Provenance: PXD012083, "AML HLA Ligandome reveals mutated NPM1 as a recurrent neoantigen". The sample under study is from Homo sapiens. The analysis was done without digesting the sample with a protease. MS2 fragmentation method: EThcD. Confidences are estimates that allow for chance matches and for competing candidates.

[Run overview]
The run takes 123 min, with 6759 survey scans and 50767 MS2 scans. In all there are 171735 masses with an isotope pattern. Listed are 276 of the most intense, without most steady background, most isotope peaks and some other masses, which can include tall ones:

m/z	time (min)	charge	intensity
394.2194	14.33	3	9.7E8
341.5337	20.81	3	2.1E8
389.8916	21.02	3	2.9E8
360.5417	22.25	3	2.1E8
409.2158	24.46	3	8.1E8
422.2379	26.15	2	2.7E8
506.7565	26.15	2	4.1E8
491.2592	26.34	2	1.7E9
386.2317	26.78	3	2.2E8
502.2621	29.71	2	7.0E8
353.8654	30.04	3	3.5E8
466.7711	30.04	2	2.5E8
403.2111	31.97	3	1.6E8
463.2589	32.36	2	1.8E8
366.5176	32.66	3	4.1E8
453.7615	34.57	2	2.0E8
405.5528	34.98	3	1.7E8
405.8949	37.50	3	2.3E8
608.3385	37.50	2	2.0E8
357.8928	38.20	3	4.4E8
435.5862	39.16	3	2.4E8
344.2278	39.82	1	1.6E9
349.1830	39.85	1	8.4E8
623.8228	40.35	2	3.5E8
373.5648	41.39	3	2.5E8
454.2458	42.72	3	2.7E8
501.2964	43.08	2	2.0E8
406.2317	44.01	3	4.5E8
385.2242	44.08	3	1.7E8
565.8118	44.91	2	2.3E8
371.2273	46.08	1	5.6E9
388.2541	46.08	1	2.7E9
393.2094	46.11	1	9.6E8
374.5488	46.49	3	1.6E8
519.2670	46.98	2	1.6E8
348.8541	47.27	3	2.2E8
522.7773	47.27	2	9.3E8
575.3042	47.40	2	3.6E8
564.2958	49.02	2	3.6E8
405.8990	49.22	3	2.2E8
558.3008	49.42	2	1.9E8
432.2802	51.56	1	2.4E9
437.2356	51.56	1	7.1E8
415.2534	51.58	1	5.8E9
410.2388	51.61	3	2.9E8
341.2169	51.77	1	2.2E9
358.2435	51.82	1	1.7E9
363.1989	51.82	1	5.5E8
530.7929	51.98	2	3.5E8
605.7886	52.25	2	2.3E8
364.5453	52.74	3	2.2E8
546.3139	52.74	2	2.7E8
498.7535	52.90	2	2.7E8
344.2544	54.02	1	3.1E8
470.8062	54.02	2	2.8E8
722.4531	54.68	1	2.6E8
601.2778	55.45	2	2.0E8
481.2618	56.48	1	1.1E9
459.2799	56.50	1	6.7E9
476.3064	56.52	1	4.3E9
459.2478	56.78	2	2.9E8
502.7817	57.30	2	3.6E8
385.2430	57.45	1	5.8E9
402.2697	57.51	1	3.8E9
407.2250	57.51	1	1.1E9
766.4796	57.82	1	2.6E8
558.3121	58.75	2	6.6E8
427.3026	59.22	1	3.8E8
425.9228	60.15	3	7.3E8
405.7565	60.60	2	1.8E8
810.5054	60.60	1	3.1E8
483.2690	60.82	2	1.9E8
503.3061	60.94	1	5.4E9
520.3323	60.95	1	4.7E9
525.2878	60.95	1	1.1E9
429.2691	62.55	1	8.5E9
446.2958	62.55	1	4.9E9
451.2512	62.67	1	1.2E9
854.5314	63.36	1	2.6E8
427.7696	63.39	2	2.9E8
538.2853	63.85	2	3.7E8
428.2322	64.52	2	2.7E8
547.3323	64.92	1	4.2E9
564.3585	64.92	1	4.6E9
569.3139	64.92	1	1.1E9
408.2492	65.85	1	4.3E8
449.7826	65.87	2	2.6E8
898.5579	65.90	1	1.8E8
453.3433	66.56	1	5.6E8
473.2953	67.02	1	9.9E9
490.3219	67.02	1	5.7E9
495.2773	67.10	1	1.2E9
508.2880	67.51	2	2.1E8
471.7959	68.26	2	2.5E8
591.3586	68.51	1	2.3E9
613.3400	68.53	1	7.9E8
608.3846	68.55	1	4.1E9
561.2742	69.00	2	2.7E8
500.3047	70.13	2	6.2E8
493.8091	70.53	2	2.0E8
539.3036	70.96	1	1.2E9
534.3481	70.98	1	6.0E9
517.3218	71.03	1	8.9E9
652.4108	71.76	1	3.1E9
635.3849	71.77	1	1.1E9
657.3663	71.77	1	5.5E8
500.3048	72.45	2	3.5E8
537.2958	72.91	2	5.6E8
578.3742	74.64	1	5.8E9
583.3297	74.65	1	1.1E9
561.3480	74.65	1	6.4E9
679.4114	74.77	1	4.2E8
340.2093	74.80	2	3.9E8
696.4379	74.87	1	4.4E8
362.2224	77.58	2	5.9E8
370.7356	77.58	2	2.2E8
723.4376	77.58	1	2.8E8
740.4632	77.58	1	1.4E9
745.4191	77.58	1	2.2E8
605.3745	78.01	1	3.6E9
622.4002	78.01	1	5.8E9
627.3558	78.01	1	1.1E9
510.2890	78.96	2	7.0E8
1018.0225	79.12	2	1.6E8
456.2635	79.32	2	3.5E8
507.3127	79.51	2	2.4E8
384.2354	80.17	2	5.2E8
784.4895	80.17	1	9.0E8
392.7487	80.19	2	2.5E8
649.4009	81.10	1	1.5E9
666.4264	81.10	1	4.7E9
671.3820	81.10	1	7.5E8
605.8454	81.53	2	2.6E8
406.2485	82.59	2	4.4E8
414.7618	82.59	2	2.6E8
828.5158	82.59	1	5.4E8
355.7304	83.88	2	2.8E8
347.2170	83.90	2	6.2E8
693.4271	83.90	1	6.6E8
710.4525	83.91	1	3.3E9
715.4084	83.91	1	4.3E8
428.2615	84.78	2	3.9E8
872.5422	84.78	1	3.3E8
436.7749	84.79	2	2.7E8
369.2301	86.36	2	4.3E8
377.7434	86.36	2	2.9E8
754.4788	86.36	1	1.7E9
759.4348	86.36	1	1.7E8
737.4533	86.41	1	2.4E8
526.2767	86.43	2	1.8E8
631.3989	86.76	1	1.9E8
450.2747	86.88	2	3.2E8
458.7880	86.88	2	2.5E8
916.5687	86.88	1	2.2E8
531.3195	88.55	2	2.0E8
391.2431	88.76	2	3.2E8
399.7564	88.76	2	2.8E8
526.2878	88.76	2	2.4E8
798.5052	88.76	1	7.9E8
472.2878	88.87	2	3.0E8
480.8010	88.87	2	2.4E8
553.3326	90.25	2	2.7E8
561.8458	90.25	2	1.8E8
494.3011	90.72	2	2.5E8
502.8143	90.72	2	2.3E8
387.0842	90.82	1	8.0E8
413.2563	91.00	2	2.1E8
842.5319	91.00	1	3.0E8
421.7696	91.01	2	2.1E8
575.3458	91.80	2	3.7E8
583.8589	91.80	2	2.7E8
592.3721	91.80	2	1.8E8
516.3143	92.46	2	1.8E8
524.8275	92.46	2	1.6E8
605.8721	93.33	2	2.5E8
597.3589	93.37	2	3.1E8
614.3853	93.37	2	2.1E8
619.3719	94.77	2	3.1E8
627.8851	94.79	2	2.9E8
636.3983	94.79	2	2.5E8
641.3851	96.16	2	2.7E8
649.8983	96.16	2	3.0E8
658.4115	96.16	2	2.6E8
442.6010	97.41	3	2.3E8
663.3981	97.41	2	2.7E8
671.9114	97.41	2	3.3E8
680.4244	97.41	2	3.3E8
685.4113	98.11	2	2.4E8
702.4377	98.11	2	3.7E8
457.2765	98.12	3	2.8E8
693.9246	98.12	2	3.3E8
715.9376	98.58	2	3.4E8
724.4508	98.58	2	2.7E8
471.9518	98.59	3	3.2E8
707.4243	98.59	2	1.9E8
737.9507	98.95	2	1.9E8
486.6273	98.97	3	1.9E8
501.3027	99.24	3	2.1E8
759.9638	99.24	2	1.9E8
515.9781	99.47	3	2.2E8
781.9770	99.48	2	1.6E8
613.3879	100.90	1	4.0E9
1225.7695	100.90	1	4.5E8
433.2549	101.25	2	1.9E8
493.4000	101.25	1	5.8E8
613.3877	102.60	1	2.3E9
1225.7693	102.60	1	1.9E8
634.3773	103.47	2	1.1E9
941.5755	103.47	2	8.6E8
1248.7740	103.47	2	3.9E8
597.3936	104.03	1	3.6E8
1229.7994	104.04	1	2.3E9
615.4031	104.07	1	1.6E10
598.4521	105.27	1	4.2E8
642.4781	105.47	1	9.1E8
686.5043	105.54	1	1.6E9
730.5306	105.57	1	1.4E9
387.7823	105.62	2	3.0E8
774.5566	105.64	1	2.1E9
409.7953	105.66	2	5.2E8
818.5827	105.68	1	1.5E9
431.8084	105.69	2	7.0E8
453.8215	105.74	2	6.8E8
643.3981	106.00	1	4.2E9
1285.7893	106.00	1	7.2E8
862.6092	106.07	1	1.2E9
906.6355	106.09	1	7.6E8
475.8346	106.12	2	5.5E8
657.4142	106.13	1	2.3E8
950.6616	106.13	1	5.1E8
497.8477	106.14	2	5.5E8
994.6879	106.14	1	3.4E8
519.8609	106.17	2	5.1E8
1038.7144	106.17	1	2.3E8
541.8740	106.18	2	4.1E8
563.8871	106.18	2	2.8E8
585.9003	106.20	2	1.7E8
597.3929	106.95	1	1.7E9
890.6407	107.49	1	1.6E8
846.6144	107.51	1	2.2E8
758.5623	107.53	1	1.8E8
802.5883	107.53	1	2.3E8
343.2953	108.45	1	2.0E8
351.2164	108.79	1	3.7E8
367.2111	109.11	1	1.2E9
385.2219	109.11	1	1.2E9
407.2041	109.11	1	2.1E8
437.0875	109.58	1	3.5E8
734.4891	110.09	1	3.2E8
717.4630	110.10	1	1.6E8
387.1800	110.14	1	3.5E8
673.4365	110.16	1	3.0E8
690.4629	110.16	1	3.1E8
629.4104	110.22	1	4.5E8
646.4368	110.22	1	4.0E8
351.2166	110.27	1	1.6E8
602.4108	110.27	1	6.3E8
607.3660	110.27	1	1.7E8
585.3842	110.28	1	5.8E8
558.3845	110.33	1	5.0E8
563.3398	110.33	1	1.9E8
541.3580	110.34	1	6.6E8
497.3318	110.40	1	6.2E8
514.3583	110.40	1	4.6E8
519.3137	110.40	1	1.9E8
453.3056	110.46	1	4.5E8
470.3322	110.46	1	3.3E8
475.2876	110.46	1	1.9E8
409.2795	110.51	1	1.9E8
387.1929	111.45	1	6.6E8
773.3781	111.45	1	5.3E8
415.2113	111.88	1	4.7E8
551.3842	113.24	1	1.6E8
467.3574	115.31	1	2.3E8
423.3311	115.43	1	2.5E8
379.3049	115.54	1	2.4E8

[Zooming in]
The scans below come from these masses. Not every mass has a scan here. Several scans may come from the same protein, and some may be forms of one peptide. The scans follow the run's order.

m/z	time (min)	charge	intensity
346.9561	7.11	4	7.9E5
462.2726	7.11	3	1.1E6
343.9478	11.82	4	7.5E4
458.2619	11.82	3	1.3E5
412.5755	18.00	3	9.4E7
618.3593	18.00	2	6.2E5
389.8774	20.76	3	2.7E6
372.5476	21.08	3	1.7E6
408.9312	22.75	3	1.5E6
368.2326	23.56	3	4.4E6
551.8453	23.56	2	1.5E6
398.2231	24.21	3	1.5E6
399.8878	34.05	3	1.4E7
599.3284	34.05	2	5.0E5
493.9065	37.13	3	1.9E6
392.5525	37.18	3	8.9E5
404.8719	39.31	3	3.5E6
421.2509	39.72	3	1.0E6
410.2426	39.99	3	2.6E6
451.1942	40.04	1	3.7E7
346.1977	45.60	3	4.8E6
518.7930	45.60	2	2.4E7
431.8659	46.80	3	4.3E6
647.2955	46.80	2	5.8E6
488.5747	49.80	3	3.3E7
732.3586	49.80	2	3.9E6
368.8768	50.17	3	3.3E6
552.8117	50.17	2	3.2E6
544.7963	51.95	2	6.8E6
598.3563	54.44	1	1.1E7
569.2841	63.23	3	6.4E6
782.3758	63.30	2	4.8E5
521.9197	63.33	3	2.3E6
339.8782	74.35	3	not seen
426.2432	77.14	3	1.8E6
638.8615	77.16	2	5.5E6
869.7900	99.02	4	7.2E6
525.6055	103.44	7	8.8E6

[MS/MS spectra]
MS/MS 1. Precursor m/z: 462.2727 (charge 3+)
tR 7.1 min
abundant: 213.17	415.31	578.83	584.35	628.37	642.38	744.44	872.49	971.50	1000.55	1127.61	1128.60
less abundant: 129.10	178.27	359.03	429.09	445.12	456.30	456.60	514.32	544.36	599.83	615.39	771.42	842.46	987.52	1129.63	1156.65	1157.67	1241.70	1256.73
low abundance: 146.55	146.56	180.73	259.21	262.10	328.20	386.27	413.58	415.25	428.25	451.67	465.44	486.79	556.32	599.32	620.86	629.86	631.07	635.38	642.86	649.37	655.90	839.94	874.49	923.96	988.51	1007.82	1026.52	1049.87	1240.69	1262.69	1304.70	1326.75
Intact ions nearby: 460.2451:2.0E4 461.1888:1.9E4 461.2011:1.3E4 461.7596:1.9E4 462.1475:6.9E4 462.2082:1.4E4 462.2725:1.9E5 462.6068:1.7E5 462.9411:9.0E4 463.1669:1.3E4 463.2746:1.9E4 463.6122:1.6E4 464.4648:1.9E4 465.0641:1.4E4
Suggested sequence: KLREAEQQRVK
ID confidence: 99%
Alternatives: none
Assigned peaks:
- 129.10: y1-H2O
- 259.21: c2
- 386.27: z3
- 415.31: c3
- 456.60: prec-NH3(3+)
- 514.32: z4
- 544.36: c4
- 578.83: c9(2+)
- 615.39: c5
- 628.37: c10(2+)
- 642.38: z5
- 744.44: c6
- 771.42: z6
- 842.46: z7
- 872.49: c7
- 971.50: z8
- 987.52: y8
- 1000.55: c8
- 1127.61: z9
- 1156.65: c9
- 1240.69: z10
- 1241.70: z10+H

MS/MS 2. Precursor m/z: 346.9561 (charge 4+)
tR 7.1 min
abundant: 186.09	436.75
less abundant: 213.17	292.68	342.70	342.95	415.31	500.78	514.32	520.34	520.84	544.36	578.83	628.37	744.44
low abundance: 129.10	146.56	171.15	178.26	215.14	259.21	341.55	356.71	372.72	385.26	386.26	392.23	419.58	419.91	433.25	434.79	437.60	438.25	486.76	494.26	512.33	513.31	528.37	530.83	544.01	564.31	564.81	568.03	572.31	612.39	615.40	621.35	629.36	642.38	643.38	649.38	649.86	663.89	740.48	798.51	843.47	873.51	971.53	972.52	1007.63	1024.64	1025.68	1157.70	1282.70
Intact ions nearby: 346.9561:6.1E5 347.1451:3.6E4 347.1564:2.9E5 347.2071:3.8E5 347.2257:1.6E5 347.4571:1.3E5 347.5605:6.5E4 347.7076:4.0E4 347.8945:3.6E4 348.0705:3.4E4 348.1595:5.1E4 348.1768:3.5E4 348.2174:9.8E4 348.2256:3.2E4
The same neutral mass as scan 1, at another charge and at about the same time. The peaks in common include scan 1's c4, c5, c6, c9(2+), c10(2+), z3, z4 and z5.
Suggested sequence: KLREAEQQRVK
ID confidence: 99%
Alternatives: none
Assigned peaks:
- 129.10: y1-H2O
- 259.21: c2
- 342.70: prec-NH3(4+)
- 342.95: prec-NH3(4+)+i
- 372.72: c6(2+)
- 385.26: y3-NH3
- 386.26: z3
- 415.31: c3
- 436.75: c7(2+)
- 494.26: y8(2+)
- 500.78: c8(2+)
- 512.33: y4-H2O
- 513.31: y4-NH3
- 514.32: z4
- 544.36: c4
- 564.31: z9(2+)
- 564.81: z9(2+)+i
- 572.31: y9(2+)
- 578.83: c9(2+)
- 615.40: c5
- 628.37: c10(2+)
- 642.38: z5
- 744.44: c6
- 843.47: z7+H
- 972.52: z8+H

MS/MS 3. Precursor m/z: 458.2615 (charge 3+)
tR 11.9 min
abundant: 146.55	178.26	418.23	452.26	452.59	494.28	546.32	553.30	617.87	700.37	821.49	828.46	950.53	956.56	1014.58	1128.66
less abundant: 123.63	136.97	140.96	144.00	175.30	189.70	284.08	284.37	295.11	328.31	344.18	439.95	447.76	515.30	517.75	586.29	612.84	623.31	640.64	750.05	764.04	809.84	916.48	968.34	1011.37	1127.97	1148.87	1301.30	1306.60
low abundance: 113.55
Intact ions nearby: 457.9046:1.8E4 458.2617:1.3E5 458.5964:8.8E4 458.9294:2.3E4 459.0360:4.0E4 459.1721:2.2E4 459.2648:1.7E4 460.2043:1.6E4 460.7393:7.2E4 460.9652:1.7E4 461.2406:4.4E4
Suggested sequence: ETIGKKFEKRH
ID confidence: 99%
Alternatives: none
Assigned peaks:
- 344.18: b3
- 418.23: c4
- 452.26: prec-H2O(3+)
- 452.59: prec-NH3(3+)
- 515.30: y8(2+)
- 546.32: c5
- 553.30: z4
- 617.87: c10(2+)
- 700.37: z5
- 821.49: c7
- 828.46: z6
- 916.48: b8-NH3
- 950.53: c8
- 956.56: z7

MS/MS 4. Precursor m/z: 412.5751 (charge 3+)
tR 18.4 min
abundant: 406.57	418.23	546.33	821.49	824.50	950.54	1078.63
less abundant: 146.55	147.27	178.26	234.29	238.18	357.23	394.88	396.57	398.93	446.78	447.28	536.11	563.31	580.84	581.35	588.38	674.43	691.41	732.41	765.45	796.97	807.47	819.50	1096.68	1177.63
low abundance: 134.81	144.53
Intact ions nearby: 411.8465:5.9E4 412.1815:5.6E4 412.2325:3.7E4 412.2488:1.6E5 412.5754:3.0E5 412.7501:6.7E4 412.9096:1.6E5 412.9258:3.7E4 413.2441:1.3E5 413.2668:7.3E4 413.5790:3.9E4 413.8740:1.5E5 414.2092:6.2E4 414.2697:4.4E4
Relative to scan 3, the neutral mass is about 137.06 Da lighter. Shared peaks include that scan's c4, c5, c7 and c8. Shifted by that mass: scan 3's z5 to 563.31 (z4 here), z6 to 691.41 (z5 here), z7 to 819.50 (z6 here).
Suggested sequence: ETIGKKFEKR
ID confidence: 99%
Alternatives: none
Assigned peaks:
- 406.57: prec-H2O(3+)
- 418.23: c4
- 546.33: c5
- 563.31: z4
- 674.43: c6
- 691.41: z5
- 819.50: z6
- 821.49: c7
- 950.54: c8
- 1078.63: c9

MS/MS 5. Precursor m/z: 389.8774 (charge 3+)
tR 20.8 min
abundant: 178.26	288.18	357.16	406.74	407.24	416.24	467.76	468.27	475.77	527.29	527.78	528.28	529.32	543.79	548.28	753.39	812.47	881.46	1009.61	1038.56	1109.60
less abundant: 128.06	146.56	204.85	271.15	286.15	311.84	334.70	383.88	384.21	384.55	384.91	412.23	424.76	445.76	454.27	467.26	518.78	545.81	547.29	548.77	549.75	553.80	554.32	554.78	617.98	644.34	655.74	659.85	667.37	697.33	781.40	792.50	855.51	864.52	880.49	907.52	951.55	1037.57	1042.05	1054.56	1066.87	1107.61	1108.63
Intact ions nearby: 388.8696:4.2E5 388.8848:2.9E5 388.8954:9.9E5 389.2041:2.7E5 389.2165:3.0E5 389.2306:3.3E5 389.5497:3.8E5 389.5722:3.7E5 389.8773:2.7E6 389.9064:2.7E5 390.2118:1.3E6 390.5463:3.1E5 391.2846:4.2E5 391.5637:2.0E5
Suggested sequence: NRQIRQHCL
ID confidence: 99%
Alternatives: none
Assigned peaks:
- 271.15: b2
- 288.18: c2
- 334.70: b5(2+)
- 357.16: z3+H
- 383.88: prec-H2O(3+)
- 384.21: prec-NH3(3+)
- 407.24: c6(2+)
- 416.24: c3
- 467.26: b7(2+)
- 475.77: c7(2+)
- 518.78: y8-NH3(2+)
- 527.29: y8(2+)
- 529.32: c4
- 753.39: z6
- 812.47: c6-H
- 881.46: z7
- 1037.57: z8
- 1038.56: z8+H

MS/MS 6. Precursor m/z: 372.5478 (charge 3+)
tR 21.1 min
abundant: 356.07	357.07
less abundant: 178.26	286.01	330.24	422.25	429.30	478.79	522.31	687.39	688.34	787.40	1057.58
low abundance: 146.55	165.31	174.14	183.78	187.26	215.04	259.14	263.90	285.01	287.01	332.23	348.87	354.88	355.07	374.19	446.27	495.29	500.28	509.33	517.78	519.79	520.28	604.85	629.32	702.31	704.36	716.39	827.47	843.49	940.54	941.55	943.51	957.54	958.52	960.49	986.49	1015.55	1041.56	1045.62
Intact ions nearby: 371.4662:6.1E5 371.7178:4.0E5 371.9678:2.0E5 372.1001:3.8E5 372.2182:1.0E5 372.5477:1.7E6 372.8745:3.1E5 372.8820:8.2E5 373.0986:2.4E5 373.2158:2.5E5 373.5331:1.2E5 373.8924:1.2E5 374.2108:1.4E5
Suggested sequence: RRVEERLSA
ID confidence: 99%
Alternatives: none
Assigned peaks:
- 174.14: c1
- 330.24: c2
- 422.25: c6(2+)
- 429.30: c3
- 446.27: y4
- 478.79: c7(2+)
- 522.31: c8(2+)
- 687.39: c5
- 688.34: z6
- 704.36: y6
- 787.40: z7
- 843.49: c6
- 943.51: z8

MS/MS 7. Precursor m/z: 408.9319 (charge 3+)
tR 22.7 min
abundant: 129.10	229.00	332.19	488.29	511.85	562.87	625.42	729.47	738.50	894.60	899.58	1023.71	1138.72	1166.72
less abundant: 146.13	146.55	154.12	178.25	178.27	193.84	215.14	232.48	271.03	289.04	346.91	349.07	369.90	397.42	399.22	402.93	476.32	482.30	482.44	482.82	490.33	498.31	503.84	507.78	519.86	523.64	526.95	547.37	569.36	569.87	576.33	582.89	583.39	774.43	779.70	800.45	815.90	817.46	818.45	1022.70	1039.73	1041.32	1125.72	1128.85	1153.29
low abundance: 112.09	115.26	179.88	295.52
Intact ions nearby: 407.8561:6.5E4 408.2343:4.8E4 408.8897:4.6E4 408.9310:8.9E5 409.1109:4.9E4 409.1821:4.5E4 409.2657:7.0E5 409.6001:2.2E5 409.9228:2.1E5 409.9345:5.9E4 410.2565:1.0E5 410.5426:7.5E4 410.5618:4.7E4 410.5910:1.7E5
Suggested sequence: ADKRIKVAKPV
ID confidence: 99%
Alternatives: none
Assigned peaks:
- 112.09: Imm-R-NH3
- 215.14: y2
- 332.19: c3
- 346.91: y9(3+)
- 402.93: prec-H2O(3+)
- 488.29: c4
- 511.85: z9(2+)
- 519.86: y9(2+)
- 562.87: c10(2+)
- 569.36: z10(2+)
- 625.42: z6
- 729.47: c6
- 738.50: z7
- 894.60: z8
- 899.58: c8
- 1022.70: z9
- 1023.71: z9+H

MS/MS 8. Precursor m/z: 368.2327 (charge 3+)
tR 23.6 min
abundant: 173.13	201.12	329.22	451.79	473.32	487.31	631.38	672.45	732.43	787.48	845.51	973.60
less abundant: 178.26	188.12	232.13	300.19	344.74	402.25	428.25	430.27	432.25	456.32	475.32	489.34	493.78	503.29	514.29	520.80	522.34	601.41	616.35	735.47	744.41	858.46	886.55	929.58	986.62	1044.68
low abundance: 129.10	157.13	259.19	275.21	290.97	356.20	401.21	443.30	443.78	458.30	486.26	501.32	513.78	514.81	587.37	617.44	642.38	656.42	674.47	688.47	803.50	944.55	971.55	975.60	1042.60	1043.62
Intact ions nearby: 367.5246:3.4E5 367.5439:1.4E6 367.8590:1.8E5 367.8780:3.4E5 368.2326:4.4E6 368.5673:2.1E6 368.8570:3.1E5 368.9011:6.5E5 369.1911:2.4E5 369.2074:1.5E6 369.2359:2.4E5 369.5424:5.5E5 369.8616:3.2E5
Suggested sequence: TVVDAKTLKK
ID confidence: 99%
Alternatives: none
Assigned peaks:
- 129.10: y1-H2O
- 173.13: a2
- 201.12: b2
- 259.19: z2
- 275.21: y2
- 300.19: b3
- 344.74: y6(2+)
- 402.25: y7(2+)
- 432.25: c4
- 443.78: z8(2+)
- 451.79: y8(2+)
- 473.32: z4
- 486.26: b5
- 487.31: c9(2+)
- 489.34: y4
- 501.32: y9(2+)
- 503.29: c5
- 601.41: z5
- 617.44: y5
- 631.38: c6
- 672.45: z6
- 688.47: y6
- 732.43: c7
- 787.48: z7
- 803.50: y7
- 845.51: c8
- 886.55: z8
- 973.60: c9

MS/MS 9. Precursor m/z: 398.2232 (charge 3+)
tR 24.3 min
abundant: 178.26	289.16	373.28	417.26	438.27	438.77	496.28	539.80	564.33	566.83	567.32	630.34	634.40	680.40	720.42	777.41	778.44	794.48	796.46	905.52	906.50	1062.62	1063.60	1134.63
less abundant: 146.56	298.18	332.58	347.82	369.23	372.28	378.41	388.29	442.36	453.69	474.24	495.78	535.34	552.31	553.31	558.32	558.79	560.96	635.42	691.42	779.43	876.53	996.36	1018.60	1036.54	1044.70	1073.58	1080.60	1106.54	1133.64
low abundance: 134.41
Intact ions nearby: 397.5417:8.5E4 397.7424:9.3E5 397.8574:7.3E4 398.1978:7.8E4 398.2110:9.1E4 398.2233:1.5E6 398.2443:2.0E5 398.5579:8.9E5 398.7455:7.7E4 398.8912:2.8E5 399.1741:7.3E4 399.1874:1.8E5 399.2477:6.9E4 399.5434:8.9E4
Suggested sequence: DRKFRRDSL
ID confidence: 99%
Alternatives: none
Assigned peaks:
- 289.16: c2
- 417.26: c3
- 438.77: c6(2+)
- 474.24: z4
- 496.28: c7(2+)
- 539.80: c8(2+)
- 564.33: c4
- 630.34: z5
- 720.42: c5
- 777.41: z6
- 876.53: c6
- 905.52: z7
- 1062.62: z8+H

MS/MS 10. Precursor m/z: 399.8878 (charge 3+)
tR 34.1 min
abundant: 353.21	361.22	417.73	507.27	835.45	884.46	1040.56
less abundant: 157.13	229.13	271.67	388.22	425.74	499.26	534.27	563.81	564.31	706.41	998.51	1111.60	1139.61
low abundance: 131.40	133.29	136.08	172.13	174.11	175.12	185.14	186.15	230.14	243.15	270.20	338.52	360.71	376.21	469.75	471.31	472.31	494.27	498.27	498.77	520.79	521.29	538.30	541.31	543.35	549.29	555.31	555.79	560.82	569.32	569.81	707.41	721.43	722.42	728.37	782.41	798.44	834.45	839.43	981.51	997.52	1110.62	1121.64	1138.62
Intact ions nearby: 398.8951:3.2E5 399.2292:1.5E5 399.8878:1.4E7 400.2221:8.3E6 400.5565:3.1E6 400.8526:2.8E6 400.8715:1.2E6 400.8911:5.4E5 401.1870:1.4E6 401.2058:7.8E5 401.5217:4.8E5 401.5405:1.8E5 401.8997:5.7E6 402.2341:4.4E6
Suggested sequence: ALYEYARRR
ID confidence: 99%
Alternatives: none
Assigned peaks:
- 136.08: Imm-Y
- 157.13: a2
- 175.12: y1
- 271.67: z4(2+)
- 338.52: y7(3+)
- 353.21: z5(2+)
- 361.22: y5(2+)
- 417.73: z6(2+)
- 425.74: y6(2+)
- 471.31: z3
- 472.31: z3+H
- 494.27: c4
- 499.26: z7(2+)
- 507.27: y7(2+)
- 520.79: c8(2+)
- 543.35: z4+H
- 555.79: z8(2+)
- 563.81: y8(2+)
- 564.31: y8(2+)+i
- 706.41: z5+H
- 721.43: y5
- 728.37: c6
- 834.45: z6
- 835.45: z6+H
- 884.46: c7
- 997.52: z7
- 998.51: z7+H
- 1040.56: c8
- 1111.60: z8+H

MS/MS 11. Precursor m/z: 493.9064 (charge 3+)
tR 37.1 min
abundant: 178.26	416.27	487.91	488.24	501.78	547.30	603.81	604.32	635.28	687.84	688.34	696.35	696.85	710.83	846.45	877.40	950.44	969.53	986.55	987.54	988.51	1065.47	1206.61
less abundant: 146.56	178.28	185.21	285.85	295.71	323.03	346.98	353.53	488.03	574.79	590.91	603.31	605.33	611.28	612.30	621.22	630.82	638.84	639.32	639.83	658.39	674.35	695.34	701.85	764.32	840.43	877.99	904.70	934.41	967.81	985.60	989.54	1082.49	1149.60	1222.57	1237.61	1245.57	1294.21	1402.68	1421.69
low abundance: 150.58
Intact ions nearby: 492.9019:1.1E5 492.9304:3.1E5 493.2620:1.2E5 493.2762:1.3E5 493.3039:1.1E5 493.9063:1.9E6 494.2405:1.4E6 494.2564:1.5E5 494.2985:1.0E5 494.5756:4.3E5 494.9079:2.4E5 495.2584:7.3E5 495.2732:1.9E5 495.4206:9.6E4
Suggested sequence: LERMGLERM[Oxidation]GANS
ID confidence: 99%
Alternatives: none
Assigned peaks:
- 416.27: c3
- 487.91: prec-H2O(3+)
- 488.24: prec-NH3(3+)
- 501.78: c8(2+)
- 547.30: c4
- 603.81: c10(2+)
- 604.32: c5
- 611.28: z11(2+)
- 630.82: b11(2+)
- 635.28: z6
- 639.32: c11(2+)
- 639.83: c11(2+)+i
- 687.84: b12(2+)
- 688.34: b12(2+)+i
- 696.35: c12(2+)
- 696.85: c12(2+)+i
- 764.32: z7
- 846.45: c7
- 877.40: z8
- 934.41: z9
- 950.44: y9
- 1065.47: z10
- 1149.60: c9
- 1206.61: c10
- 1222.57: z11+H

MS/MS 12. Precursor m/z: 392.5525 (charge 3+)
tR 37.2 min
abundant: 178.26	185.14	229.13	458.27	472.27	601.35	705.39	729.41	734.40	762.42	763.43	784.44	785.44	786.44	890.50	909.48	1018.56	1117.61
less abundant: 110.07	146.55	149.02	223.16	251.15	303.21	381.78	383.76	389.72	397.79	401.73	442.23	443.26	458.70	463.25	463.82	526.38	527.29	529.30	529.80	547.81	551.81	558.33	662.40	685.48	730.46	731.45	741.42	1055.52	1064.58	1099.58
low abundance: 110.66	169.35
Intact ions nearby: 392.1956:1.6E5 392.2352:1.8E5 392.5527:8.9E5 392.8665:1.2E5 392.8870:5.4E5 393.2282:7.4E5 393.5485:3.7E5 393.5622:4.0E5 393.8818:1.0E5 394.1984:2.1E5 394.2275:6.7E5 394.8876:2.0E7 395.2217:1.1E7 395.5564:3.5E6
Suggested sequence: HIFGYVRQR
ID confidence: 99%
Alternatives: none
Assigned peaks:
- 110.07: Imm-H
- 223.16: a2
- 251.15: b2
- 389.72: y6(2+)
- 443.26: z3
- 463.25: y7(2+)
- 472.27: c4
- 705.39: z5
- 734.40: c6
- 762.42: z6
- 890.50: c7
- 909.48: z7
- 1018.56: c8

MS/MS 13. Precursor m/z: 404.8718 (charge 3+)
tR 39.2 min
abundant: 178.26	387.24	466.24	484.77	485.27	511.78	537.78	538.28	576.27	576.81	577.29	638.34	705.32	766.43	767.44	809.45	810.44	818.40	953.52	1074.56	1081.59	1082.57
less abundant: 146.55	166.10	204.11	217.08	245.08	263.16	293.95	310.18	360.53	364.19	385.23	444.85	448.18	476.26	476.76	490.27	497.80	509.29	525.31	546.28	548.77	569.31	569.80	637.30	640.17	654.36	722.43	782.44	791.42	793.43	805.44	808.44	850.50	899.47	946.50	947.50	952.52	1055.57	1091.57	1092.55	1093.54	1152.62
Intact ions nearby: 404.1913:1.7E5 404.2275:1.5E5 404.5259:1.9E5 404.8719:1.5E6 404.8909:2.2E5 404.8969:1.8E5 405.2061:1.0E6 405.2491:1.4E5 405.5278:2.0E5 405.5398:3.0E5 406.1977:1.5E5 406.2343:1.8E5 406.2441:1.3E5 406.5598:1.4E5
Suggested sequence: DEWKELKQH
ID confidence: 99%
Alternatives: none
Assigned peaks:
- 217.08: a2
- 245.08: b2
- 263.16: y4(2+)
- 448.18: c3
- 476.26: y7-NH3(2+)
- 476.76: z7(2+)
- 484.77: y7(2+)
- 509.29: z4
- 525.31: y4
- 537.78: c8(2+)
- 576.27: c4
- 638.34: z5
- 654.36: y5
- 705.32: c5
- 766.43: z6
- 767.44: z6+H
- 782.44: y6
- 818.40: c6
- 946.50: c7
- 952.52: z7
- 953.52: z7+H
- 1074.56: c8

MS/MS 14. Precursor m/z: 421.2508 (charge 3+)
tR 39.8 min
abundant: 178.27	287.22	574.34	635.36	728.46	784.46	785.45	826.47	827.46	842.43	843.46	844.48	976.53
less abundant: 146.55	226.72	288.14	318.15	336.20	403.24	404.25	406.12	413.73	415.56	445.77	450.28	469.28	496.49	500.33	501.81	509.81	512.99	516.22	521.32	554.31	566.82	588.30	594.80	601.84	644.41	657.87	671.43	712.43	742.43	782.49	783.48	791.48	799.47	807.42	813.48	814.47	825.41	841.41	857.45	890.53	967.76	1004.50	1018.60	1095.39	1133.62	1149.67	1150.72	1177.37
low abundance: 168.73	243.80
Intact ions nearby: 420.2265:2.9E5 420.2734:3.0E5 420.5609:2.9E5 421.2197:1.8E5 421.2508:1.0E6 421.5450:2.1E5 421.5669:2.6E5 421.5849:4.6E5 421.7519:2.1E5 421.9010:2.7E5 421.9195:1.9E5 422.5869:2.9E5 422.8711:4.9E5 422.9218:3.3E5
Suggested sequence: LRYANRVKEL
ID confidence: 99%
Alternatives: none
Assigned peaks:
- 287.22: c2
- 445.77: c7(2+)
- 450.28: c3
- 509.81: c8(2+)
- 521.32: c4
- 566.82: z9(2+)
- 574.34: c9(2+)
- 635.36: c5
- 644.41: y5
- 742.43: z6
- 791.48: c6
- 813.48: z7
- 890.53: c7
- 976.53: z8

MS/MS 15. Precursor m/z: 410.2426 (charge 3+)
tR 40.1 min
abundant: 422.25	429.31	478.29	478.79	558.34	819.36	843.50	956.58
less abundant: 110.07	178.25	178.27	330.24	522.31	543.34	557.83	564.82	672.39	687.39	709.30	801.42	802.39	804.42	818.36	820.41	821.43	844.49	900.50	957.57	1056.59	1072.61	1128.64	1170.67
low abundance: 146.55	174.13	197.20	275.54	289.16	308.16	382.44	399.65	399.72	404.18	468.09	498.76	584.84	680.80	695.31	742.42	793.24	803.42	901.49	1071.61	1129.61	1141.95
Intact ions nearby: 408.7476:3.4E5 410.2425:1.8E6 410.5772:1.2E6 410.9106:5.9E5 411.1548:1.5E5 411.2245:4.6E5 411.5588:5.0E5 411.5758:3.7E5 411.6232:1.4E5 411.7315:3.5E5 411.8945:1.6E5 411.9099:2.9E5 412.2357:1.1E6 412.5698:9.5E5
Relative to scan 6, the neutral mass is about 113.08 Da heavier. Shared peaks include scan 6's c1, c2, c3, c5, c6, c6(2+), c7(2+) and c8(2+). Shifted by that mass: that scan's z6 to 801.42 (z7 here), z7 to 900.50 (z8 here), z8 to 1056.59 (z9 here).
Suggested sequence: RRVEERLSAL
ID confidence: 99%
Alternatives: none
Assigned peaks:
- 174.13: c1
- 330.24: c2
- 422.25: c6(2+)
- 429.31: c3
- 478.79: c7(2+)
- 522.31: c8(2+)
- 543.34: z5
- 557.83: c9(2+)
- 558.34: c4
- 672.39: z6
- 687.39: c5
- 801.42: z7
- 843.50: c6
- 900.50: z8
- 956.58: c7
- 1056.59: z9
- 1072.61: y9

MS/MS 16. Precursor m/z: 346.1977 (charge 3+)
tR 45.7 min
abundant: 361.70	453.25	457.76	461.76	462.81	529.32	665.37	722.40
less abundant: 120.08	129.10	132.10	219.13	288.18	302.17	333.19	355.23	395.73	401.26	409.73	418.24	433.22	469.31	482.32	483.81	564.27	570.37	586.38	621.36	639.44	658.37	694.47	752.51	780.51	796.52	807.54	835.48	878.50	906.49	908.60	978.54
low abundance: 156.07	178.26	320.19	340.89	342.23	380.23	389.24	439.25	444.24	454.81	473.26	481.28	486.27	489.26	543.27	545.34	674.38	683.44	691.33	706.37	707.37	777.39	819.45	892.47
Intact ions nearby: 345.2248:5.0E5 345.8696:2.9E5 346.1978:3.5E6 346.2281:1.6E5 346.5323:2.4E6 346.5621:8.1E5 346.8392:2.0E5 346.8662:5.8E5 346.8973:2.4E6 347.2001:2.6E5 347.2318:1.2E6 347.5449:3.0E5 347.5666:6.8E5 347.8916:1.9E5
Suggested sequence: KAYERGISL
ID confidence: 99%
Alternatives: none
Assigned peaks:
- 132.10: y1
- 219.13: y2
- 333.19: c5(2+)
- 361.70: c6(2+)
- 380.23: c3
- 389.24: y4
- 409.73: b7(2+)
- 418.24: c7(2+)
- 444.24: b8-H2O(2+)
- 453.25: b8(2+)
- 461.76: c8(2+)
- 529.32: z5
- 545.34: y5
- 658.37: z6
- 665.37: c5
- 674.38: y6
- 722.40: c6
- 835.48: c7
- 892.47: z8

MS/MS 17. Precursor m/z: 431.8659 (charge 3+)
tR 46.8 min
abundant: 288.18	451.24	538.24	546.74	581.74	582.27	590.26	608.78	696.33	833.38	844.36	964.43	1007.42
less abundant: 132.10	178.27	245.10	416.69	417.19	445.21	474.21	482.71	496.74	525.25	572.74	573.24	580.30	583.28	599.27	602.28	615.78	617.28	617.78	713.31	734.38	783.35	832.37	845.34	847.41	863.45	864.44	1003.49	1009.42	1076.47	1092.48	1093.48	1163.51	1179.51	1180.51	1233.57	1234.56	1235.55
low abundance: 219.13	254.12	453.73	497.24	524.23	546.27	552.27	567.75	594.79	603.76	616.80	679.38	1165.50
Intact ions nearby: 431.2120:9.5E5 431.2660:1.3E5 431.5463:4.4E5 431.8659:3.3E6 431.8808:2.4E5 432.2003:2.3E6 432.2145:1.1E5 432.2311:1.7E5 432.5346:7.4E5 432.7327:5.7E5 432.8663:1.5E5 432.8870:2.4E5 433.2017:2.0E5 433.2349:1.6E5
Suggested sequence: NRYMNHMQSL
ID confidence: 99%
Alternatives: none
Assigned peaks:
- 132.10: y1
- 219.13: y2
- 254.12: b2-NH3
- 288.18: c2
- 417.19: c6(2+)
- 451.24: c3
- 474.21: b7(2+)
- 482.71: c7(2+)
- 538.24: b8(2+)
- 546.74: c8(2+)
- 572.74: b9-H2O(2+)
- 573.24: b9-NH3(2+)
- 581.74: b9(2+)
- 582.27: z9(2+)
- 590.26: y9(2+)
- 599.27: z5
- 696.33: c5
- 713.31: z6
- 832.37: c6-H
- 833.38: c6
- 844.36: z7
- 964.43: c7
- 1007.42: z8
- 1092.48: c8
- 1163.51: z9
- 1179.51: c9

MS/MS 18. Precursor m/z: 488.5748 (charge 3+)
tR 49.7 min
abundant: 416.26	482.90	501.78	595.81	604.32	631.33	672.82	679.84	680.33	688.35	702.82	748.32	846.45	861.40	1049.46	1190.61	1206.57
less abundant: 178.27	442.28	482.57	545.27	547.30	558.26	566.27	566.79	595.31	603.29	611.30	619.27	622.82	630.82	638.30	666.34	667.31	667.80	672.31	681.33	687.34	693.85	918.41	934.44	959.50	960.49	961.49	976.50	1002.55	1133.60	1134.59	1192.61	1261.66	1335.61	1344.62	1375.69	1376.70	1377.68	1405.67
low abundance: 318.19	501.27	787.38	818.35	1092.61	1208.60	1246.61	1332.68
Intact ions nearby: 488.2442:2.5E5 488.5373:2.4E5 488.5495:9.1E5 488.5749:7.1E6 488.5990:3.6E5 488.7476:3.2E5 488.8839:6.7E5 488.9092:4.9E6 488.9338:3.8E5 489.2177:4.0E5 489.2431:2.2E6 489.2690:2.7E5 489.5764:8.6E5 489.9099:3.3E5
Against scan 11, this peptide measures about 15.99 Da lighter. Shared peaks include scan 11's c3, c4, c5, c7 and c8(2+). Shifted by that mass, divided by the ion's charge: that scan's b11(2+) to 622.82, b12(2+) to 679.84, c9 to 1133.60, c10 to 1190.61, c10(2+) to 595.81.
Suggested sequence: LERMGLERMGANS
ID confidence: 99%
Alternatives: none
Assigned peaks:
- 416.26: c3
- 482.57: prec-H2O(3+)
- 482.90: prec-NH3(3+)
- 501.78: c8(2+)
- 547.30: c4
- 595.81: c10(2+)
- 603.29: z11(2+)
- 604.32: c5
- 611.30: y11(2+)
- 619.27: z6
- 622.82: b11(2+)
- 631.33: c11(2+)
- 667.80: z12(2+)
- 679.84: b12(2+)
- 680.33: b12(2+)+i
- 688.35: c12(2+)
- 748.32: z7
- 846.45: c7
- 861.40: z8
- 918.41: z9
- 934.44: y9
- 1002.55: c8
- 1049.46: z10
- 1133.60: c9
- 1190.61: c10
- 1206.57: z11+H
- 1261.66: c11
- 1335.61: z12+H
- 1375.69: c12

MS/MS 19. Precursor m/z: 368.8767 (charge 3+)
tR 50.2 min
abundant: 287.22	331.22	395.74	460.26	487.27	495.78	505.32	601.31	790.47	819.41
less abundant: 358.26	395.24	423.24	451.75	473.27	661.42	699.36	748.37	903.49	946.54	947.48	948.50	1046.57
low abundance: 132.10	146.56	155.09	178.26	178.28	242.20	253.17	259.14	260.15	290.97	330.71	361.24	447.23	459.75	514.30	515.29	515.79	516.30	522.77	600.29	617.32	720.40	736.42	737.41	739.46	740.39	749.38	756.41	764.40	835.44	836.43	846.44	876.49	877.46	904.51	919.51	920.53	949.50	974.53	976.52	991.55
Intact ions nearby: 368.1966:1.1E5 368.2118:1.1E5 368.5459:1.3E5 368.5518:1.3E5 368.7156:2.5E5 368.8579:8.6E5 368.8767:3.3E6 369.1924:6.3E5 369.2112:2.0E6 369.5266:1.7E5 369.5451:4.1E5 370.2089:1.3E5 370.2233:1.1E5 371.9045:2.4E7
Suggested sequence: IRAFREEAI
ID confidence: 99%
Alternatives: none
Assigned peaks:
- 132.10: y1
- 242.20: a2
- 253.17: c4(2+)
- 287.22: c2
- 331.22: c5(2+)
- 358.26: c3
- 395.74: c6(2+)
- 451.75: b7(2+)
- 460.26: c7(2+)
- 487.27: b8(2+)
- 495.78: c8(2+)
- 505.32: c4
- 601.31: z5
- 617.32: y5
- 661.42: c5
- 748.37: z6
- 749.38: z6+H
- 756.41: b6-NH3
- 764.40: y6
- 790.47: c6
- 819.41: z7
- 835.44: y7
- 919.51: c7
- 976.52: z8+H

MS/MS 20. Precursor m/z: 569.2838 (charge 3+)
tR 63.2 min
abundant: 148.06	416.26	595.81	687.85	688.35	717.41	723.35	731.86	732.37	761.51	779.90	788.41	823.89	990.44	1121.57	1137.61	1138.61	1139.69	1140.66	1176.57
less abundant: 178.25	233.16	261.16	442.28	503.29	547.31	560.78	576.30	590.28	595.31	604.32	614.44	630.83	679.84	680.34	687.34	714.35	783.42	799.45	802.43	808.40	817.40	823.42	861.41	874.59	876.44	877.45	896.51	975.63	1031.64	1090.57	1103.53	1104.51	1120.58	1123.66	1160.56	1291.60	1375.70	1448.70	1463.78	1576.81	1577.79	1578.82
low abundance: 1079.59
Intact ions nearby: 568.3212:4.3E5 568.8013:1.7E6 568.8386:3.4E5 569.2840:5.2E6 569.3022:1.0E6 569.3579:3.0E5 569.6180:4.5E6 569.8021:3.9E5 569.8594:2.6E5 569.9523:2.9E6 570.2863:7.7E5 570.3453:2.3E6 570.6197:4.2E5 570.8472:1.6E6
Relative to scan 18, the neutral mass is about 242.13 Da heavier. Shared peaks include scan 18's b12(2+), c3, c4, c5, c10(2+), c12 and c12(2+). Moved by the same mass, divided by the ion's charge: scan 18's y9 to 1176.57 (y11 here), y11(2+) to 732.37 (y13(2+) here), z6 to 861.41 (z8 here), z7 to 990.44 (z9 here), z8 to 1103.53 (z10 here).
Suggested sequence: LERMGLERMGANSLE
ID confidence: 99%
Alternatives: none
Assigned peaks:
- 148.06: y1
- 416.26: c3
- 547.31: c4
- 590.28: y6
- 595.81: c10(2+)
- 604.32: c5
- 679.84: b12(2+)
- 680.34: b12(2+)+i
- 688.35: c12(2+)
- 714.35: b13-H2O(2+)
- 717.41: c6
- 723.35: b13(2+)
- 731.86: c13(2+)
- 732.37: y13(2+)
- 779.90: b14(2+)
- 788.41: c14(2+)
- 861.41: z8
- 990.44: z9
- 1103.53: z10
- 1160.56: z11
- 1176.57: y11
- 1291.60: z12
- 1375.70: c12
- 1448.70: z13+H

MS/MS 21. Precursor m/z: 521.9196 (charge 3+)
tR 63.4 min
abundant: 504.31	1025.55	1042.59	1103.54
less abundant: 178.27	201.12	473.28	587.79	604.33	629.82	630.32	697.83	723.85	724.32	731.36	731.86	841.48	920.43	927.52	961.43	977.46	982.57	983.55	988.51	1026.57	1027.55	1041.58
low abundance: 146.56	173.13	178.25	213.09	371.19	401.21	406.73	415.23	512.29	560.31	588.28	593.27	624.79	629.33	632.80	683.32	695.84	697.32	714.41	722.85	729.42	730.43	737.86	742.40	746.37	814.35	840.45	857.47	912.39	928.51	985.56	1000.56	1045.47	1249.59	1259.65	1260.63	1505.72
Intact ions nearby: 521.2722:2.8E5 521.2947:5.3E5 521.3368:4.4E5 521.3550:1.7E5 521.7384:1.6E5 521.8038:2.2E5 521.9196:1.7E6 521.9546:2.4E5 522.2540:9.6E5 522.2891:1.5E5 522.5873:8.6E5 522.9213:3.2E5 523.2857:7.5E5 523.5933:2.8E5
Suggested sequence: GLERMGPVMDRMAT
ID confidence: 99%
Alternatives: none
Assigned peaks:
- 371.19: b7(2+)
- 473.28: c4
- 593.27: y5
- 604.33: c5
- 624.79: z11(2+)
- 630.32: c11(2+)
- 632.80: y11(2+)
- 695.84: c12(2+)
- 697.32: y12(2+)
- 722.85: b13(2+)
- 724.32: y6
- 731.36: c13(2+)
- 731.86: c13(2+)+i
- 840.45: b8
- 857.47: c8
- 920.43: y8
- 961.43: z9
- 977.46: y9
- 988.51: c9
- 1103.54: c10
- 1249.59: z11+H
- 1259.65: c11

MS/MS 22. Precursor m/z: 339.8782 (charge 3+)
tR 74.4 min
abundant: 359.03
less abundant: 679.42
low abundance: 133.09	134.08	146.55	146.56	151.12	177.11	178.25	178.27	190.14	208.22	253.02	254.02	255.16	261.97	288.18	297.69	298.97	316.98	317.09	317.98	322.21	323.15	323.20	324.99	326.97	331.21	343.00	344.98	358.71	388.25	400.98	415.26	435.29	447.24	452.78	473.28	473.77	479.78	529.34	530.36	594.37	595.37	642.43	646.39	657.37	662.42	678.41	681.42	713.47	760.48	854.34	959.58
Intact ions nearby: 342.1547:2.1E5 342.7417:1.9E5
Suggested sequence: LELRLARF
ID confidence: 99%
Alternatives: none
Assigned peaks:
- 323.20: y5-NH3(2+)
- 388.25: y6(2+)
- 435.29: c7(2+)
- 452.78: y7(2+)
- 529.34: c4
- 642.43: c5
- 646.39: z5
- 662.42: y5
- 679.42: b6-NH3
- 713.47: c6
- 760.48: z6+H

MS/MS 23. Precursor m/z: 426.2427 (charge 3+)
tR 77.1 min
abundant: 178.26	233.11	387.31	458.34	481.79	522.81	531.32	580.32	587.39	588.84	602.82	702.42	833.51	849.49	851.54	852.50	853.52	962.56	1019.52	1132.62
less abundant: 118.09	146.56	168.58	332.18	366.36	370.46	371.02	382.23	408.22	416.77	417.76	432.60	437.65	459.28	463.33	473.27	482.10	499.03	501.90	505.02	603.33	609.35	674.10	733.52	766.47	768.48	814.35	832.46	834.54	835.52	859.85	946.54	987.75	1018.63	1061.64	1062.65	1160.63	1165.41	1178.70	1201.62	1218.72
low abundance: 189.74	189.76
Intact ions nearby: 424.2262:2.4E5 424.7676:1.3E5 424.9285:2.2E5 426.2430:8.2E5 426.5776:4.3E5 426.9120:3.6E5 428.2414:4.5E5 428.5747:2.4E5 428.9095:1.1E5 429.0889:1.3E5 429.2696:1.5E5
Suggested sequence: KLKAEDFIVDV
ID confidence: 99%
Alternatives: none
Assigned peaks:
- 118.09: y1
- 233.11: y2
- 332.18: y3
- 387.31: c3
- 408.22: b7-NH3(2+)
- 458.34: c4
- 473.27: b8(2+)
- 481.79: c8(2+)
- 522.81: b9(2+)
- 531.32: c9(2+)
- 580.32: b10(2+)
- 587.39: c5
- 588.84: c10(2+)
- 702.42: c6
- 832.46: b7
- 849.49: c7
- 962.56: c8
- 1019.52: z9
- 1061.64: c9
- 1062.65: c9+i

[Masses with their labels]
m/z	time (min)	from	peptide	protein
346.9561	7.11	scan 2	KLREAEQQRVK	GLE1
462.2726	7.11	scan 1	KLREAEQQRVK	GLE1
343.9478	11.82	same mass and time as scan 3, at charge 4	ETIGKKFEKRH	XRCC5
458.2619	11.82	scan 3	ETIGKKFEKRH	XRCC5
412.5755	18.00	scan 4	ETIGKKFEKR	XRCC5
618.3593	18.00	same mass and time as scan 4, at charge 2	ETIGKKFEKR	XRCC5
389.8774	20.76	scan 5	NRQIRQHCL	UBE3C
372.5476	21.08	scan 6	RRVEERLSA	EIF6
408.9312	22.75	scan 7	ADKRIKVAKPV	IDH2
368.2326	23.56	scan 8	TVVDAKTLKK	XRCC5
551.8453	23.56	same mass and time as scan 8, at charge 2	TVVDAKTLKK	XRCC5
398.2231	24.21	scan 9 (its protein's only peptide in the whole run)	DRKFRRDSL	ACAP3 (rests on one peptide)
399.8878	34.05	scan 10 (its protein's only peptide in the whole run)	ALYEYARRR	AUP1 (rests on one peptide)
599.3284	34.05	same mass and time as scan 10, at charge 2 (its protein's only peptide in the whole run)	ALYEYARRR	AUP1 (rests on one peptide)
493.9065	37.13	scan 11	LERMGLERM[Oxidation]GANS	HNRNPM
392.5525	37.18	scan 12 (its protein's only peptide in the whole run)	HIFGYVRQR	LPAR1 (rests on one peptide)
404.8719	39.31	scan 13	DEWKELKQH	GLE1
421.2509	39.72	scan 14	LRYANRVKEL	KIF2A
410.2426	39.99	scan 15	RRVEERLSAL	EIF6
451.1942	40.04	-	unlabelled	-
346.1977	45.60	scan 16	KAYERGISL	XAB2
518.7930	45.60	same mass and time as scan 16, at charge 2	KAYERGISL	XAB2
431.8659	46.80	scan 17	NRYMNHMQSL	ARIH1
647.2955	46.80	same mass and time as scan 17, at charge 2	NRYMNHMQSL	ARIH1
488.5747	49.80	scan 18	LERMGLERMGANS	HNRNPM
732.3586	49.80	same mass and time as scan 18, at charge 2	LERMGLERMGANS	HNRNPM
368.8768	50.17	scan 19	IRAFREEAI	XRCC5
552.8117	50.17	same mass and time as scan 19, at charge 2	IRAFREEAI	XRCC5
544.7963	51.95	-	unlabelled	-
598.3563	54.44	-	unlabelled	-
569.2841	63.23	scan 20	LERMGLERMGANSLE	HNRNPM
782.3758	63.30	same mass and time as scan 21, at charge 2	GLERMGPVMDRMAT	HNRNPM
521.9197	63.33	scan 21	GLERMGPVMDRMAT	HNRNPM
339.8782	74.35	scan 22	LELRLARF	XAB2
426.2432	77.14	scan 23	KLKAEDFIVDV	SAMHD1
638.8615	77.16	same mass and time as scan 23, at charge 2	KLKAEDFIVDV	SAMHD1
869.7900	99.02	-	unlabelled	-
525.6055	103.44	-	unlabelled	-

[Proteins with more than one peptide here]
- Scans 1, 2 and 13: 2 peptides of mRNA export factor GLE1 (GLE1, Q53GS7). These scans cover residues 173-181 and 219-229 of its 698 residues.
- Scans 3, 4, 8 and 19: 4 peptides of X-ray repair cross-complementing protein 5 (XRCC5, P13010). These scans cover residues 121-131, 277-286 and 639-647 of its 732 residues.
- Scans 6 and 15: 2 peptides of Eukaryotic translation initiation factor 6 (EIF6, P56537). These scans cover residues 95-104 of its 245 residues.
- Scans 11, 18, 20 and 21: 3 peptides of Heterogeneous nuclear ribonucleoprotein M (HNRNPM, P52272). These scans cover residues 540-553 and 563-577 of its 730 residues.
- Scans 16 and 22: 2 peptides of Pre-mRNA-splicing factor SYF1 (XAB2, Q9HCS7). These scans cover residues 327-334 and 539-547 of its 855 residues.